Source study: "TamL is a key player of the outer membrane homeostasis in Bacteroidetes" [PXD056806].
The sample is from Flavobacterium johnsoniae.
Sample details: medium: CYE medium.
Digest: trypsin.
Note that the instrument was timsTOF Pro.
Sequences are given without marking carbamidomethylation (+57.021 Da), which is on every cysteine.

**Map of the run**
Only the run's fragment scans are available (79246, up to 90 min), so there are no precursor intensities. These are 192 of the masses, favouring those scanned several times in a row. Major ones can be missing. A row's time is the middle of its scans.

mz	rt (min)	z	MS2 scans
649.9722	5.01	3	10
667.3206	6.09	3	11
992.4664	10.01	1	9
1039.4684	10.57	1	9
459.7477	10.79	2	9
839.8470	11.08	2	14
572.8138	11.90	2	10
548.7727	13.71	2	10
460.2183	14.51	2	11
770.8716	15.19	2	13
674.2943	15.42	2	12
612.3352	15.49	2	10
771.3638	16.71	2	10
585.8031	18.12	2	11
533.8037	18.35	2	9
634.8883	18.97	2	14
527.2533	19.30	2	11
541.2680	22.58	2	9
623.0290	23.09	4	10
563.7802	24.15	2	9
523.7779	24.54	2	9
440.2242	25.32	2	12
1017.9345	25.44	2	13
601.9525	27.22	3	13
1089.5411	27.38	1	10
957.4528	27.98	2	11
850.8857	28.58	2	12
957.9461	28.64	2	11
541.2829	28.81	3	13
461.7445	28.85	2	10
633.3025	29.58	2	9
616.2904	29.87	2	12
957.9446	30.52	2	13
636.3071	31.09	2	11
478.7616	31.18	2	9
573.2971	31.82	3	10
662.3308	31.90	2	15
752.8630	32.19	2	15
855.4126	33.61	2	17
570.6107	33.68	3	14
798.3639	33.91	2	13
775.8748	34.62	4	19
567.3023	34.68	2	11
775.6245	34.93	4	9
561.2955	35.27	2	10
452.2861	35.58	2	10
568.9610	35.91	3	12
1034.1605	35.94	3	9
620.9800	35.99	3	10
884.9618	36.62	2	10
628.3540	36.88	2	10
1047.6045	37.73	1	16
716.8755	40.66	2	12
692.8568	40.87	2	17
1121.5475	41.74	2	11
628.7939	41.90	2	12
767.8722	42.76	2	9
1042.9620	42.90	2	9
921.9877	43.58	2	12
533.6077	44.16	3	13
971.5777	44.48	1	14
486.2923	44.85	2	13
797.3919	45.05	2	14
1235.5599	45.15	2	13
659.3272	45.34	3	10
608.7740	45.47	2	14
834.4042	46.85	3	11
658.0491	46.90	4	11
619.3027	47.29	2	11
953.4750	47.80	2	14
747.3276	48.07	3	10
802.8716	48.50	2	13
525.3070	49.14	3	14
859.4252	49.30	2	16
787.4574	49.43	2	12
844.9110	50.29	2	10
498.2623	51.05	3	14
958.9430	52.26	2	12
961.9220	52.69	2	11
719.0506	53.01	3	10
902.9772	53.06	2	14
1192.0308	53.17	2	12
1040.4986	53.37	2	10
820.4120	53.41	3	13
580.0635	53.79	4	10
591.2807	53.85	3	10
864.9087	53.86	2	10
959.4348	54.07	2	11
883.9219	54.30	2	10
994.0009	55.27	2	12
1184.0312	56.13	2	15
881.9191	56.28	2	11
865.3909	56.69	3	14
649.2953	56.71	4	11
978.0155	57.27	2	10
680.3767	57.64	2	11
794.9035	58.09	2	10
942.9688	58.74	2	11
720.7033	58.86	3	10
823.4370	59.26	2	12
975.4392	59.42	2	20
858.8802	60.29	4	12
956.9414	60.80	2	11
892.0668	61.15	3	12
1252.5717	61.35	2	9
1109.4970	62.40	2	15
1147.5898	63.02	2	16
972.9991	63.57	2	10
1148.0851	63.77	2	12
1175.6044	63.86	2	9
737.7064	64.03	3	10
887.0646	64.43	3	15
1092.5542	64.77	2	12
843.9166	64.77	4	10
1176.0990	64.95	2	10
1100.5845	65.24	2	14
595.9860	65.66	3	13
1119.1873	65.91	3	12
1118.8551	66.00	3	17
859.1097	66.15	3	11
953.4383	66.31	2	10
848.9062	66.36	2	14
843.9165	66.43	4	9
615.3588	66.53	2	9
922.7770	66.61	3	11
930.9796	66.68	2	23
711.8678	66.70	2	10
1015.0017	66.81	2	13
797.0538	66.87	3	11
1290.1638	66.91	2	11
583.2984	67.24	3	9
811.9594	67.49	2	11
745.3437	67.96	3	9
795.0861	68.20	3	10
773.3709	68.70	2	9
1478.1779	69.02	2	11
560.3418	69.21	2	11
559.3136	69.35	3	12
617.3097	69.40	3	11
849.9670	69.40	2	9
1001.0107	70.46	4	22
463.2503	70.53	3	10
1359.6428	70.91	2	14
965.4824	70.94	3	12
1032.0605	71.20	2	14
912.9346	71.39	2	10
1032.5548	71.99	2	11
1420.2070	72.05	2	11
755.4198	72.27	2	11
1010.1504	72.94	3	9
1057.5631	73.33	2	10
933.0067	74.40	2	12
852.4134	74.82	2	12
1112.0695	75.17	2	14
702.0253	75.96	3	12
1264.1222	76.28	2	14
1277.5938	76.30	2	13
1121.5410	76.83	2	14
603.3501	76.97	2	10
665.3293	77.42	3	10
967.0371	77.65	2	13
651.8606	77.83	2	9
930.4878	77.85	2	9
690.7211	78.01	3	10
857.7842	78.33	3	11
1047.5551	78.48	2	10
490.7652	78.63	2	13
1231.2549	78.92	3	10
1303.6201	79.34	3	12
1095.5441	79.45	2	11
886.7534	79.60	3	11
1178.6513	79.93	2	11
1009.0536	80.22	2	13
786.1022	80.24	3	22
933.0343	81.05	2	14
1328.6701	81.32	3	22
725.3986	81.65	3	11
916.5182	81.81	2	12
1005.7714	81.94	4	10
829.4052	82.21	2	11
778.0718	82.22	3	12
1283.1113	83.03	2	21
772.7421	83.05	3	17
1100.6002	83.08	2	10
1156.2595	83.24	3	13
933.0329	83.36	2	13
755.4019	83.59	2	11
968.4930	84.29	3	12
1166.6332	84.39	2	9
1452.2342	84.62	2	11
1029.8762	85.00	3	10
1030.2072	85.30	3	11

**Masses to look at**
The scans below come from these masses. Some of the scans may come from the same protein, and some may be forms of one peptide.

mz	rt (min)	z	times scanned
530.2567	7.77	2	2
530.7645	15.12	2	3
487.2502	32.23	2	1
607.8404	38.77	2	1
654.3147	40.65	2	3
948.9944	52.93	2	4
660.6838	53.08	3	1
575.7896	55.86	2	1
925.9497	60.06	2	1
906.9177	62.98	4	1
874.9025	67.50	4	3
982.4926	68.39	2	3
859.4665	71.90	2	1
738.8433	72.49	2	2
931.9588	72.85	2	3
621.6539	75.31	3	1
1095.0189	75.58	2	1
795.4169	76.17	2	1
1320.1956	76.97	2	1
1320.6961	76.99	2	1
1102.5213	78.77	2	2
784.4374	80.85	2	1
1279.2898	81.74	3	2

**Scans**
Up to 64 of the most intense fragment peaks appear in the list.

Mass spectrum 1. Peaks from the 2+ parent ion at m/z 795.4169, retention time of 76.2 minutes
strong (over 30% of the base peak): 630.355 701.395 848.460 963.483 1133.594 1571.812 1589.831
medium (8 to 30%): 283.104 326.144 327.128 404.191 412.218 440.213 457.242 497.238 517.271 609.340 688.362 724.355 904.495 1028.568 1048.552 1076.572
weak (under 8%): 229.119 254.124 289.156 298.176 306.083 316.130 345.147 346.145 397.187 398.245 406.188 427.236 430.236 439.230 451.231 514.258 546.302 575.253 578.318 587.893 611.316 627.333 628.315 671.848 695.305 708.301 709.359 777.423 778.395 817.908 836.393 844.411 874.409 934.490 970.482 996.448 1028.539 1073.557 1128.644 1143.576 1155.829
Fragment annotation:
289.156  y2 +NR
404.191  y3 +D
517.271  y4 +L
630.355  y5 +L
701.395  y6 +A
848.460  y7 +F
963.483  y8 +D
1076.572  y9 +L
1133.594  y10 +G
457.242  b4
514.258  b5 +G
1073.557  b10
671.848  y12-H2O(2+)
326.144  b3-H2O
327.128  b3-NH3
439.230  b4-H2O
440.213  b4-NH3
497.238  b5-NH3
609.340  b6-H2O
724.355  b7-H2O
1589.831  parent
229.119  internal LD
Peptide call: QTNIGLDFALLDNR
Probability correct: 50%
Other candidates: QTNLGLDFALLDNR - 50%
Mass alone cannot separate the I and L versions.
From: SusC-like TonB-dependent receptor (Fjoh_1213, A5FKM4)

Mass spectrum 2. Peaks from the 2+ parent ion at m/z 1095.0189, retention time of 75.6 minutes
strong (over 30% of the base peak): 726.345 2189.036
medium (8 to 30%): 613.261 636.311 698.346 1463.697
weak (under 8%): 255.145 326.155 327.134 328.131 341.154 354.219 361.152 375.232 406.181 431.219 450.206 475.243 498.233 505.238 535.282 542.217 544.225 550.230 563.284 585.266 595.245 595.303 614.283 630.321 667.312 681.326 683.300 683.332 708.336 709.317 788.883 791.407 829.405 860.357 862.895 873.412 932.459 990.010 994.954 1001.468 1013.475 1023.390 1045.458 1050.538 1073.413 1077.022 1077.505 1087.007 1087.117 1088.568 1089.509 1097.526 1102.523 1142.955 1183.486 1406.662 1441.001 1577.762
Fragment annotation:
636.311  y5
1102.523  y9
1463.697  y12 +PTY
788.883  y13(2+) +L
1013.475  y18(2+)
327.134  b2 +YY
542.217  b5 +AGS
613.261  b6 +A
726.345  b7 +L
1406.662  b13
505.238  y4-NH3
595.245  b6-H2O
708.336  b7-H2O
585.266  a6
698.346  a7
2189.036  parent
681.326  internal PTYTFA
Peptide call: YYAGSALPTYTFAFNPSYR
Probability correct: 99%
From: SusC-like TonB-dependent receptor (Fjoh_1213, A5FKM4)

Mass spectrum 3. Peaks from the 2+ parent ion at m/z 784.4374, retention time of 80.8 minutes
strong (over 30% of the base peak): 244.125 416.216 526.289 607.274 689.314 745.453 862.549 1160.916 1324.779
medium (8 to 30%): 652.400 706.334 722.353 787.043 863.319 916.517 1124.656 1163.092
Fragment annotation:
862.549  y7
1124.656  y9 +YV
1324.779  y11 +SI
607.274  b5
706.334  b6 +V
745.453  y6-H2O
689.314  b6-NH3
Peptide call: DQSIYVVLDKLFK
Probability correct: 90%
From: SusC-like TonB-dependent receptor (Fjoh_1213, A5FKM4)

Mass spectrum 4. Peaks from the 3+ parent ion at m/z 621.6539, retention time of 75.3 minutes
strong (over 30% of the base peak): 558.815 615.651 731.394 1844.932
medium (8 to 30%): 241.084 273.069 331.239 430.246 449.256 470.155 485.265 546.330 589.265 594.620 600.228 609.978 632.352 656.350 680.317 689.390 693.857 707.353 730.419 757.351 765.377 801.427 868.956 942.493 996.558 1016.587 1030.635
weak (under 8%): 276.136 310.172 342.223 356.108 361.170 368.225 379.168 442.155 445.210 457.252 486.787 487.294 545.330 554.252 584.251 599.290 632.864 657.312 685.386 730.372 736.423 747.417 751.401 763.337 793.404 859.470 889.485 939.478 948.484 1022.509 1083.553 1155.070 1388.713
Fragment annotation:
545.330  y5
731.394  y7 +AD
430.246  y8(2+) +K
486.787  y9(2+) +L
558.815  y11(2+) +GS
632.352  y12(2+) +F
241.084  b2-NH3
356.108  b3-NH3
470.155  b4-NH3
707.353  b13-H2O(2+)
615.651  parent-H2O(3+)
Peptide call: QEDNLFGSLKADLDLGK
Probability correct: 90%
From: SusC-like TonB-dependent receptor (Fjoh_1213, A5FKM4)

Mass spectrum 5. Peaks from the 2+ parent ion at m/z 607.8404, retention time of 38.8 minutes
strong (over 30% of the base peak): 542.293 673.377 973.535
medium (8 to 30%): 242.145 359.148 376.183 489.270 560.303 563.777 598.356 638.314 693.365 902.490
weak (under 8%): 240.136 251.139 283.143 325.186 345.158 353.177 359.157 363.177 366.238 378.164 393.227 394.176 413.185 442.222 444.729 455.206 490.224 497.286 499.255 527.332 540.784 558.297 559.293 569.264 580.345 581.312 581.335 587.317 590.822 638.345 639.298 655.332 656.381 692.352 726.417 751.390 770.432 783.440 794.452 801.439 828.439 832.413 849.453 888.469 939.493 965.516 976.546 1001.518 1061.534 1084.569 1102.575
Fragment annotation:
376.183  y3 +NDK
489.270  y4 +L
560.303  y5 +A
673.377  y6 +L
801.439  y7 +Q
902.490  y8 +T
973.535  y9 +A
242.145  b2 +IQ
542.293  b5 +ATQ
726.417  b7 +LA
359.157  y3-NH3
783.440  y7-H2O
1084.569  y10-NH3
638.345  b6-NH3
Peptide call: IQATQLALNDK
Probability correct: 99%
From: SusC-like TonB-dependent receptor (Fjoh_1213, A5FKM4)

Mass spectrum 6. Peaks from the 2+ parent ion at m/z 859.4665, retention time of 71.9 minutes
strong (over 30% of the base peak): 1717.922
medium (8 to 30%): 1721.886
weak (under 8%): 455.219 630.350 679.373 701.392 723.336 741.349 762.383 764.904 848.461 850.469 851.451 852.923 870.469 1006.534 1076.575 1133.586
Fragment annotation:
630.350  y5
701.392  y6 +A
848.461  y7 +F
1076.575  y9 +LD
1133.586  y10 +G
870.469  b8
455.219  b4-NH3
850.469  parent-H2O(2+)
1717.922  parent
Peptide call: KQTNIGLDFALLDNR
Probability correct: 45%
Other candidates: KQTNLGLDFALLDNR - 45%
Mass alone cannot separate the I and L versions.
From: SusC-like TonB-dependent receptor (Fjoh_1213, A5FKM4)

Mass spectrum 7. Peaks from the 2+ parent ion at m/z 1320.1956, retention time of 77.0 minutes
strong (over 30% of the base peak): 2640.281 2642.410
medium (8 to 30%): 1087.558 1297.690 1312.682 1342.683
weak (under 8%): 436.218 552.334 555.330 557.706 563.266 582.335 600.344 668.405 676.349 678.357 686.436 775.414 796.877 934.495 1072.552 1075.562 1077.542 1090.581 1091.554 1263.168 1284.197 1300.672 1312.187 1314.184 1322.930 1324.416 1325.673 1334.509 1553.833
Fragment annotation:
563.266  y5
676.349  y6 +I
775.414  y7 +V
1087.558  y11
1297.690  y13 +PL
1342.683  b13
1325.673  b13-NH3
Peptide call: QTVTGIITDENGLPLPGASVIEEGTK
Probability correct: 60%
From: SusC-like TonB-dependent receptor (Fjoh_1213, A5FKM4), if the peptide is right

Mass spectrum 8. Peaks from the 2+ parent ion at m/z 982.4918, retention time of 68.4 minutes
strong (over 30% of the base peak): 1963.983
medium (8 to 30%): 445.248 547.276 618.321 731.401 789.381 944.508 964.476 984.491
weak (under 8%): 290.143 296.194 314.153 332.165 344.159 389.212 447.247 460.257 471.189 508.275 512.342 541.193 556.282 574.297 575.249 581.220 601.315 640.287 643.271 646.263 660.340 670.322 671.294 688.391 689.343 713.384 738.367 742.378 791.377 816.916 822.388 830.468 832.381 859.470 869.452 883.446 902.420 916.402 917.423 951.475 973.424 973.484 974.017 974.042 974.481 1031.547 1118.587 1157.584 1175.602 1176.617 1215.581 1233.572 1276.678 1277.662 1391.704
Fragment annotation:
290.143  y2 +DR
389.212  y3 +V
460.257  y4 +A
547.276  y5 +S
618.321  y6 +A
731.401  y7 +L
830.468  y8 +V
944.508  y9 +N
1031.547  y10 +S
1118.587  y11 +S
1175.602  y12 +G
816.916  y16(2+)
332.165  b3 +LSM
445.248  b4 +L
574.297  b5 +E
789.381  b7 +NT
1233.572  b12
713.384  y7-H2O
1157.584  y12-H2O
917.423  y18-NH3(2+)
314.153  b3-H2O
556.282  b5-H2O
670.322  b6-H2O
671.294  b6-NH3
916.402  b9-NH3
1215.581  b12-H2O
973.484  parent-H2O(2+)
1963.983  parent
Peptide call: LSMLENTGSSNVLASAVDR
Probability correct: 99%
From: SusC-like TonB-dependent receptor (Fjoh_1213, A5FKM4)

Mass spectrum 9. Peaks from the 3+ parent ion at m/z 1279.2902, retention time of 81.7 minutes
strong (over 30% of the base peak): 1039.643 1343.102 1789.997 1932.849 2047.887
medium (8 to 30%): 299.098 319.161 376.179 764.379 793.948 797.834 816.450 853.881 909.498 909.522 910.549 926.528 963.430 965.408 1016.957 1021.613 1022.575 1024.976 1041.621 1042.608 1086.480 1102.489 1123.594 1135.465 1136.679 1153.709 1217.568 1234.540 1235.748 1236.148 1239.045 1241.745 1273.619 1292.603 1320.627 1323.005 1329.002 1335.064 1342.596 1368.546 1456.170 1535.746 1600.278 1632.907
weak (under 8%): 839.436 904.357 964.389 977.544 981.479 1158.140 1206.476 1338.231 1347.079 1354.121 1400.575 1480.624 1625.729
Fragment annotation:
319.161  y3 +GDK
376.179  y4 +G
963.430  y9
1135.465  y11 +GD
853.881  y17(2+)
1932.849  y19 +PE
2047.887  y20 +D
1102.489  y22(2+) +GV
1234.540  y24(2+) +YT
1342.596  y26(2+) +TD
926.528  b9
1632.907  b15
909.498  b9-NH3
1021.613  b10-H2O
1022.575  b10-NH3
1235.748  b12-H2O
1273.619  parent-NH3(3+)
Peptide call: LSLTGNNLLLITDYTGVDPELNISGSGDPNDNFGGDK
Probability correct: 90%
From: SusC-like TonB-dependent receptor (Fjoh_1213, A5FKM4)

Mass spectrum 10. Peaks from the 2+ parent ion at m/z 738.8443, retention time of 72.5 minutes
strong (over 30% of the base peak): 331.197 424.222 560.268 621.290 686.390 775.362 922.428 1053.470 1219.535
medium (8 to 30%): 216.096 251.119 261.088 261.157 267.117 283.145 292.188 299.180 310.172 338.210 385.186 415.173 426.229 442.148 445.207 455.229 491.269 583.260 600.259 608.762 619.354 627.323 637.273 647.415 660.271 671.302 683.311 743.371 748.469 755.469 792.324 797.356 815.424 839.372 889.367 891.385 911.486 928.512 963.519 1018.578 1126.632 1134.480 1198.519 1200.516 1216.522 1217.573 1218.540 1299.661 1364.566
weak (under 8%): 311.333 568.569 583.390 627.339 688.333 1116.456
Fragment annotation:
310.172  y2 +YK
560.268  y4 +SY
688.333  y5 +Q
775.362  y6 +S
922.428  y7 +F
1053.470  y8 +M
1216.522  y9 +Y
608.762  y9(2+)
261.157  b2 +LF
424.222  b3 +Y
455.229  y3-H2O
671.302  y5-NH3
1198.519  y9-H2O
600.259  y9-NH3(2+)
Peptide call: LFYMFSQSYYK
Probability correct: 99%
From: Beta-barrel assembly machine subunit BamD (SAMN05444388_104107, A0A1M5MAH7)

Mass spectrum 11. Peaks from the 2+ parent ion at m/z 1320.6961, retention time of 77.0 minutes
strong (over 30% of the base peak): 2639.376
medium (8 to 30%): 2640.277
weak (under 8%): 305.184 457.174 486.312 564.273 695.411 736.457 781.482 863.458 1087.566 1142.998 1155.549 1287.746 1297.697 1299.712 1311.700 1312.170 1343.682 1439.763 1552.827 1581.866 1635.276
Fragment annotation:
305.184  y3 +GTK
1087.566  y11
1297.697  y13 +PL
1581.866  y16 +NGL
1439.763  b14
1552.827  b15 +L
695.411  b7-H2O
1155.549  b11-NH3
1311.700  parent-NH3(2+)
2639.376  parent
Peptide call: QTVTGIITDENGLPLPGASVIEEGTK isolated at M+1
Probability correct: 60%
From: SusC-like TonB-dependent receptor (Fjoh_1213, A5FKM4), if the peptide is right

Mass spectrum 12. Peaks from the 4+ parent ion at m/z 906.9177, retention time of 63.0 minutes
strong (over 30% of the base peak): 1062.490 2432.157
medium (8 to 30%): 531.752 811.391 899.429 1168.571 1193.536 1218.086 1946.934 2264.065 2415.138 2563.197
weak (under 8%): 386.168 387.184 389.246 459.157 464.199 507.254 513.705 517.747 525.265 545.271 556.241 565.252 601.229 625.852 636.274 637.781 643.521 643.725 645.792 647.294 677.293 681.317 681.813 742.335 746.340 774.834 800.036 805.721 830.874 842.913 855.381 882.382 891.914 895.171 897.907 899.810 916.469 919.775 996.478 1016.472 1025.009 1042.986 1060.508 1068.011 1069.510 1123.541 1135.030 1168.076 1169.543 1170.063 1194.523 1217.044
Fragment annotation:
389.246  y3 +NKK
842.913  y15(2+)
916.469  y16(2+) +F
1946.934  y17 +D
1068.011  y19(2+) +ST
2264.065  y20 +E
2432.157  y22 +PA
811.391  y22(3+)
2563.197  y23 +M
507.254  b4
899.429  b8
1062.490  b9 +Y
531.752  b9(2+)
1193.536  b10 +M
645.792  b11(2+) +P
681.317  b12(2+) +A
1123.541  y20-H2O(2+)
2415.138  y22-NH3
830.874  b15-H2O(2+)
681.813  b12(2+) 13C
Peptide call: KTNYTAGYYMPAESTDFNAVEQHGFANIDNKK
Probability correct: 90%
From: SusC-like TonB-dependent receptor (Fjoh_1213, A5FKM4)

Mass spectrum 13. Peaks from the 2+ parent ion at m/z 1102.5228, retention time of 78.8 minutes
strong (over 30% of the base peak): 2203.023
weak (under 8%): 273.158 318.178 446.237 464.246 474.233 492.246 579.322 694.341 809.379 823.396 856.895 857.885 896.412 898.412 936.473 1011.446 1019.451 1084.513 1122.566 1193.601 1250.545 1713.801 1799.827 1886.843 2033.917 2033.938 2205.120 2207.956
Fragment annotation:
579.322  y5
694.341  y6 +D
823.396  y7 +E
936.473  y8 +L
1122.566  y9 +W
1193.601  y10 +A
856.895  y15(2+)
1799.827  y16 +S
1886.843  y17 +S
2033.917  y18 +F
318.178  b3 +GIF
492.246  b5 +SS
809.379  b8 +PYG
896.412  b9 +S
1011.446  b10 +D
474.233  b5-H2O
1250.545  b12-H2O
464.246  a5
Peptide call: GIFSSPYGSDAWLEDGSFIR
Probability correct: 99%
From: SusC-like TonB-dependent receptor (Fjoh_1213, A5FKM4)

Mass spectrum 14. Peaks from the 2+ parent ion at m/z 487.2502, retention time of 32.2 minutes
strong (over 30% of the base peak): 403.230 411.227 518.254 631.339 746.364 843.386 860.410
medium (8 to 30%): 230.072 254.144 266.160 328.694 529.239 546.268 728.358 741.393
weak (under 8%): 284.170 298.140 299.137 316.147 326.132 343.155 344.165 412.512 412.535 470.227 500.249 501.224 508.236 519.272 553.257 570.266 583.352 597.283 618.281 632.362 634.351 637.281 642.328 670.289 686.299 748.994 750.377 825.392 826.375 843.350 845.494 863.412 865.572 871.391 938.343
Fragment annotation:
403.230  y3 +LDR
518.254  y4 +D
631.339  y5 +I
746.364  y6 +D
860.410  y7 +N
343.155  b3 +LND
500.249  y4-H2O
501.224  y4-NH3
728.358  y6-H2O
843.386  y7-NH3
326.132  b3-NH3
553.257  b5-H2O
Peptide call: LNDIDLDR
Probability correct: 99%
From: SusC-like TonB-dependent receptor (Fjoh_1213, A5FKM4)

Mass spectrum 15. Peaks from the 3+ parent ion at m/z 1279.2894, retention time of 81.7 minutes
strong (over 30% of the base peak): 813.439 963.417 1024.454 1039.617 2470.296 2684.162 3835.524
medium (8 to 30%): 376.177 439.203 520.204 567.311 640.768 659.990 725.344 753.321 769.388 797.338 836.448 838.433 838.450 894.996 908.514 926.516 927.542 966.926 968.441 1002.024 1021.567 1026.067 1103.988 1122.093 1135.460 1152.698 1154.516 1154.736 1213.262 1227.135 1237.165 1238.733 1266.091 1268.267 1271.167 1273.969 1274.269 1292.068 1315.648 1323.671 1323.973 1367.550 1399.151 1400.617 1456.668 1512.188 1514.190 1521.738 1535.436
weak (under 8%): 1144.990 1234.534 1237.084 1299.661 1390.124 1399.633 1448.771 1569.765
Same precursor as scan 9 and at about the same time. The peaks in common include that scan's b9, y4, y9, y11 and y24(2+).
Fragment annotation:
376.177  y4
963.417  y9
1135.460  y11 +GD
797.338  y16(2+)
966.926  y19(2+) +PEL
1024.454  y20(2+) +D
1234.534  y24(2+)
1292.068  y25(2+) +D
2684.162  y26 +T
1399.151  y27(2+) +I
1512.188  y29(2+) +LL
813.439  b8
926.516  b9 +L
1039.617  b10 +L
1152.698  b11 +I
2470.296  b23
1390.124  y27-H2O(2+)
908.514  b9-H2O
567.311  internal PELNI
Peptide call: LSLTGNNLLLITDYTGVDPELNISGSGDPNDNFGGDK
Probability correct: 90%
From: SusC-like TonB-dependent receptor (Fjoh_1213, A5FKM4)

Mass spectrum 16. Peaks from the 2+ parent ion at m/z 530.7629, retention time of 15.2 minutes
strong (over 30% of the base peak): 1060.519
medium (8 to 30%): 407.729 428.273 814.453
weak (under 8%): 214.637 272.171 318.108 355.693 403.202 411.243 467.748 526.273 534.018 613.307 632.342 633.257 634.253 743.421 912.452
Fragment annotation: none
Peptide call: none found

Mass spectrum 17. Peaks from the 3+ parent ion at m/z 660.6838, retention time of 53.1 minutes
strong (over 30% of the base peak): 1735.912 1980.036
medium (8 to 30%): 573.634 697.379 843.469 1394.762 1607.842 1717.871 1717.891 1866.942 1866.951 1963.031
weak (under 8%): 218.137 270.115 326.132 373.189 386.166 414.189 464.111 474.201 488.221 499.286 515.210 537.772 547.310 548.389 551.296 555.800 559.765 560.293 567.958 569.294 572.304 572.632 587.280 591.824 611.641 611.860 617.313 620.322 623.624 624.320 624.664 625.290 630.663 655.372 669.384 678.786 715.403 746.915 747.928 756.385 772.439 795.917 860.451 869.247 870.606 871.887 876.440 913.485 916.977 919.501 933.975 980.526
Fragment annotation:
715.403  y6
772.439  y7 +G
843.469  y8 +A
980.526  y9 +H
547.310  y10(2+) +L
697.379  y13(2+) +GDK
746.915  y14(2+) +V
1607.842  y15 +D
1735.912  y16 +Q
1866.951  y17 +M
933.975  y17(2+)
373.189  b3 +LMQ
488.221  b4 +D
587.280  b5 +V
569.294  b10(2+)
795.917  y15-NH3(2+)
1717.891  y16-H2O
560.293  b10-H2O(2+)
624.320  b12-H2O(2+)
1717.871  b16-NH3
1980.036  parent
474.201  internal MQDV
Peptide call: LMQDVGDKLHAGNIELAR
Probability correct: 99%
From: Biopolymer transport protein ExbB (SAMN05444388_103446, A0A1M7D231)

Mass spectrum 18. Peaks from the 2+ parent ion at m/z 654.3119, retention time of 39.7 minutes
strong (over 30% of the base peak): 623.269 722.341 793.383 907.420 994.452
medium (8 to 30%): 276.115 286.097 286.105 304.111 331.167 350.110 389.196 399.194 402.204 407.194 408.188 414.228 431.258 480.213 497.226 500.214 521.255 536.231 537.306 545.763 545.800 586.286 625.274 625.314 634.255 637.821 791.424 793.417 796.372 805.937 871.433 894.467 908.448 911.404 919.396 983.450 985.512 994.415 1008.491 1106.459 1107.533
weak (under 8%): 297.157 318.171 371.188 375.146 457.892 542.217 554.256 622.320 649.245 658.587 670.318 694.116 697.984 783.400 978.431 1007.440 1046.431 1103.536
Fragment annotation:
407.194  y3 +MEK
536.231  y4 +E
623.269  y5 +S
722.341  y6 +V
793.383  y7 +A
907.420  y8 +N
994.452  y9 +S
1107.533  y10 +I
586.286  b6
545.763  y10-NH3(2+)
497.226  b5-H2O
Peptide call: AEISNAVSEMEK
Probability correct: 99%
From: Heavy metal efflux pump, CzcA family (Fjoh_3933, A5FCY3)

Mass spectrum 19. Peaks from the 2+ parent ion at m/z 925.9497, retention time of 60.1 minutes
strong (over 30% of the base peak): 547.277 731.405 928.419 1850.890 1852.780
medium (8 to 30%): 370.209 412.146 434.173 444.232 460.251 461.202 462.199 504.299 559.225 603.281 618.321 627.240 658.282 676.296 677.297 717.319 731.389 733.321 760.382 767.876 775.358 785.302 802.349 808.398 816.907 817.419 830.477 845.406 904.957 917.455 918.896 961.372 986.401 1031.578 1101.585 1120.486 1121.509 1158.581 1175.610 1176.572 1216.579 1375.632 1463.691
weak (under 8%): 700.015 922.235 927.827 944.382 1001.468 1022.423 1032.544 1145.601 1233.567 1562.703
Compared with scan 8, this peptide measures about 113.08 Da lighter. Shared peaks include that scan's y4, y5, y6, y7, y8, y12 and y16(2+). Shifted by that mass: scan 8's b5 to 461.202 (b4 here), b7 to 676.296 (b6 here), b12 to 1120.486 (b11 here).
Fragment annotation:
460.251  y4
547.277  y5 +S
618.321  y6 +A
731.405  y7 +L
830.477  y8 +V
1175.610  y12
760.382  y15(2+) +ENT
816.907  y16(2+) +L
461.202  b4
676.296  b6 +NT
733.321  b7 +G
1120.486  b11
1233.567  b12 +L
1158.581  y12-NH3
808.398  y16-NH3(2+)
658.282  b6-H2O
802.349  b8-H2O
1850.890  parent
Peptide call: SMLENTGSSNVLASAVDR
Probability correct: 99%
From: SusC-like TonB-dependent receptor (Fjoh_1213, A5FKM4)

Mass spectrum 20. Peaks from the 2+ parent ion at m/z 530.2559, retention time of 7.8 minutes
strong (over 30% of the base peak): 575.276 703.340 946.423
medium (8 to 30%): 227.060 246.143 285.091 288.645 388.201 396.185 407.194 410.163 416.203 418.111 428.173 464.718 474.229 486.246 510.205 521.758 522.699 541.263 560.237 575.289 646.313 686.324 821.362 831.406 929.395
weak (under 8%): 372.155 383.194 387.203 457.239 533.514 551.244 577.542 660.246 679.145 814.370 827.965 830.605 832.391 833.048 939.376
Fragment annotation:
387.203  y3 +PDR
474.229  y4 +S
575.276  y5 +T
646.313  y6 +A
703.340  y7 +G
831.406  y8 +Q
416.203  y8(2+)
946.423  y9 +D
686.324  y7-NH3
814.370  y8-NH3
407.194  y8-H2O(2+)
929.395  y9-NH3
464.718  y9-H2O(2+)
396.185  b4-H2O
Peptide call: IDQGATSPDR
Probability correct: 99%
From: SusC-like TonB-dependent receptor (Fjoh_1213, A5FKM4)

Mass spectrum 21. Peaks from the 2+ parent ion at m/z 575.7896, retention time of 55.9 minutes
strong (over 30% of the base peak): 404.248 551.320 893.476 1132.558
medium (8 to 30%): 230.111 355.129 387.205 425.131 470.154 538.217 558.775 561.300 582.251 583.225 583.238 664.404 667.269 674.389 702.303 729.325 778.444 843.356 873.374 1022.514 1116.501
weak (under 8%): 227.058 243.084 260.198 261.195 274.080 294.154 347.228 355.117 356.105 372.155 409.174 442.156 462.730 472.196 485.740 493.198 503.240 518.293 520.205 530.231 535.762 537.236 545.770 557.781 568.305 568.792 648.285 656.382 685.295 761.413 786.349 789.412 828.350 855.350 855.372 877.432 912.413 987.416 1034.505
Fragment annotation:
260.198  y2 +LK
347.228  y3 +S
404.248  y4 +G
551.320  y5 +F
664.404  y6 +L
778.444  y7 +N
893.476  y8 +D
1022.514  y9 +E
761.413  y7-NH3
503.240  y9-NH3(2+)
355.129  b3-H2O
356.105  b3-NH3
470.154  b4-NH3
582.251  b5-H2O
583.238  b5-NH3
729.325  b6-H2O
786.349  b7-H2O
873.374  b8-H2O
230.111  a2
Peptide call: QEDNLFGSLK
Probability correct: 99%
From: SusC-like TonB-dependent receptor (Fjoh_1213, A5FKM4)

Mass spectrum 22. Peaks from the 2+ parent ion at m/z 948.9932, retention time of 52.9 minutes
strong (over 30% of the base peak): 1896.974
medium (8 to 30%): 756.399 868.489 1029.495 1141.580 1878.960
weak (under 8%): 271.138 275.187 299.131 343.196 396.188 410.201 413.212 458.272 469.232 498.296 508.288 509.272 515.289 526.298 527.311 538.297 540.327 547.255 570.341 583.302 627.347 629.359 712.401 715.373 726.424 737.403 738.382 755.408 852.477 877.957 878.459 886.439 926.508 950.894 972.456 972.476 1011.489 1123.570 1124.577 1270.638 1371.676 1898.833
Fragment annotation:
458.272  y4
515.289  y5 +G
756.399  y8 +PGS
972.476  y10 +SE
1029.495  y11 +G
1270.638  y13 +QI
1371.676  y14 +T
877.957  y18(2+)
413.212  b5
526.298  b6 +I
627.347  b7 +T
755.408  b8 +Q
868.489  b9 +I
1141.580  b12 +GSE
1011.489  y11-H2O
396.188  b5-NH3
508.288  b6-H2O
509.272  b6-NH3
737.403  b8-H2O
738.382  b8-NH3
1123.570  b12-H2O
1896.974  parent
271.138  internal GVN
343.196  internal ITQ
878.459  y18(2+) 13C
Peptide call: AAGVNITQIGSEPGSGPSVR
Probability correct: 99%
From: SusC-like TonB-dependent receptor (Fjoh_1213, A5FKM4)

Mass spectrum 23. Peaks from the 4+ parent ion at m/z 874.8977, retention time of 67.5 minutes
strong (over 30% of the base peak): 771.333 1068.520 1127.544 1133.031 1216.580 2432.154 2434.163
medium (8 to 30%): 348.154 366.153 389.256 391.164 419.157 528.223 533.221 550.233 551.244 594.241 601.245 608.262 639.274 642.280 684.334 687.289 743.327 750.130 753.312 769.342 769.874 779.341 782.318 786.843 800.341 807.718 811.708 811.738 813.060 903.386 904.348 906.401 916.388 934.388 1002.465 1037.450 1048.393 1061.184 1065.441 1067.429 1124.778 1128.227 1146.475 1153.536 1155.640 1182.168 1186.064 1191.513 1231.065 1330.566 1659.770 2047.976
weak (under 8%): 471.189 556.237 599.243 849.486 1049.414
Compared with scan 12, this peptide measures about 128.08 Da lighter. Recurring here: that scan's y3 and y22. Moved by the same mass: that scan's b8 to 771.333 (b7 here), b10 to 1065.441 (b9 here).
Fragment annotation:
389.256  y3 +NKK
2047.976  y18
2432.154  y22
1216.580  y22(2+)
551.244  b5
608.262  b6 +G
771.333  b7 +Y
934.388  b8 +Y
1065.441  b9 +M
753.312  b7-H2O
916.388  b8-H2O
1048.393  b9-NH3
906.401  a8
601.245  internal PAESTD
Peptide call: TNYTAGYYMPAESTDFNAVEQHGFANIDNKK
Probability correct: 60%
From: SusC-like TonB-dependent receptor (Fjoh_1213, A5FKM4), if the peptide is right

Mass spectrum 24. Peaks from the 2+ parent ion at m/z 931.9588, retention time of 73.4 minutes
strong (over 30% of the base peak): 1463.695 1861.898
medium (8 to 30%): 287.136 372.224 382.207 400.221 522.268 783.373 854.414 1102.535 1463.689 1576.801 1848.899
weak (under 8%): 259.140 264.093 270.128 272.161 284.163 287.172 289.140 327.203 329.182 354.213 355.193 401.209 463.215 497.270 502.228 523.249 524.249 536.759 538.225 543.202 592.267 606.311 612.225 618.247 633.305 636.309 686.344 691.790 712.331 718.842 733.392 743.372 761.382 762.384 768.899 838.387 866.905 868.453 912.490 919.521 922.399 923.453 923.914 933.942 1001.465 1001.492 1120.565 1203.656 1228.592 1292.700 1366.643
Against scan 2, this peptide measures about 326.12 Da lighter. Shared peaks include that scan's y5, y9 and y12. Moved by the same mass: scan 2's b6 to 287.136 (b4 here), b7 to 400.221 (b5 here).
Fragment annotation:
522.268  y4
636.309  y5 +N
783.373  y6 +F
854.414  y7 +A
1001.492  y8 +F
1102.535  y9 +T
633.305  y10(2+) +Y
1366.643  y11 +T
1463.695  y12 +P
1576.801  y13 +L
287.136  b4
400.221  b5 +L
497.270  b6 +P
761.382  b8 +TY
382.207  b5-H2O
743.372  b8-H2O
259.140  a4
372.224  a5
733.392  a8
923.453  parent-NH3(2+)
272.161  internal SAL
329.182  internal GSAL
Peptide call: AGSALPTYTFAFNPSYR
Probability correct: 99%
From: SusC-like TonB-dependent receptor (Fjoh_1213, A5FKM4)

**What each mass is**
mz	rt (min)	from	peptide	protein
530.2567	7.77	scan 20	IDQGATSPDR	SusC-like TonB-dependent receptor (A5FKM4)
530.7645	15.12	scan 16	unknown	-
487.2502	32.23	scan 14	LNDIDLDR	SusC-like TonB-dependent receptor (A5FKM4)
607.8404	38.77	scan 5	IQATQLALNDK	SusC-like TonB-dependent receptor (A5FKM4)
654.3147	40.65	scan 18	AEISNAVSEMEK	Heavy metal efflux pump, CzcA family (A5FCY3)
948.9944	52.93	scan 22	AAGVNITQIGSEPGSGPSVR	SusC-like TonB-dependent receptor (A5FKM4)
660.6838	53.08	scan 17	LMQDVGDKLHAGNIELAR	Biopolymer transport protein ExbB (A0A1M7D231)
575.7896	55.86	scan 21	QEDNLFGSLK	SusC-like TonB-dependent receptor (A5FKM4)
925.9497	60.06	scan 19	SMLENTGSSNVLASAVDR	SusC-like TonB-dependent receptor (A5FKM4)
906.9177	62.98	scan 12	KTNYTAGYYMPAESTDFNAVEQHGFANIDNKK	SusC-like TonB-dependent receptor (A5FKM4)
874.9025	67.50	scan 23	TNYTAGYYMPAESTDFNAVEQHGFANIDNKK (uncertain)	SusC-like TonB-dependent receptor (A5FKM4), if the peptide is right
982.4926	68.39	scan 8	LSMLENTGSSNVLASAVDR	SusC-like TonB-dependent receptor (A5FKM4)
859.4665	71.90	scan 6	KQTNIGLDFALLDNR (I or L uncertain)	SusC-like TonB-dependent receptor (A5FKM4)
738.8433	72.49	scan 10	LFYMFSQSYYK	Beta-barrel assembly machine subunit BamD (A0A1M5MAH7)
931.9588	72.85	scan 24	AGSALPTYTFAFNPSYR	SusC-like TonB-dependent receptor (A5FKM4)
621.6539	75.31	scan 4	QEDNLFGSLKADLDLGK	SusC-like TonB-dependent receptor (A5FKM4)
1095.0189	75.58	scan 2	YYAGSALPTYTFAFNPSYR	SusC-like TonB-dependent receptor (A5FKM4)
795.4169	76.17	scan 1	QTNIGLDFALLDNR (I or L uncertain)	SusC-like TonB-dependent receptor (A5FKM4)
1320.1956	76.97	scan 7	QTVTGIITDENGLPLPGASVIEEGTK (uncertain)	SusC-like TonB-dependent receptor (A5FKM4), if the peptide is right
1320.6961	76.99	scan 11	QTVTGIITDENGLPLPGASVIEEGTK isolated at M+1 (uncertain)	SusC-like TonB-dependent receptor (A5FKM4), if the peptide is right
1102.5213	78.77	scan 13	GIFSSPYGSDAWLEDGSFIR	SusC-like TonB-dependent receptor (A5FKM4)
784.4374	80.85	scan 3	DQSIYVVLDKLFK	SusC-like TonB-dependent receptor (A5FKM4)
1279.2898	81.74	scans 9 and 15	LSLTGNNLLLITDYTGVDPELNISGSGDPNDNFGGDK	SusC-like TonB-dependent receptor (A5FKM4)

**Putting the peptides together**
- Scans 1, 2, 3, 4, 5, 6, 8, 9, 12, 13, 14, 15, 19, 20, 21, 22 and 24: 16 peptides of SusC-like TonB-dependent receptor (Fjoh_1213, A5FKM4). These scans cover residues 74-81, 89-101, 252-271, 439-449, 523-539, 551-582, 776-790, 922-950, 976-1014 and 1036-1072 of its 1090 residues. Scans 7, 11 and 23 may belong here too.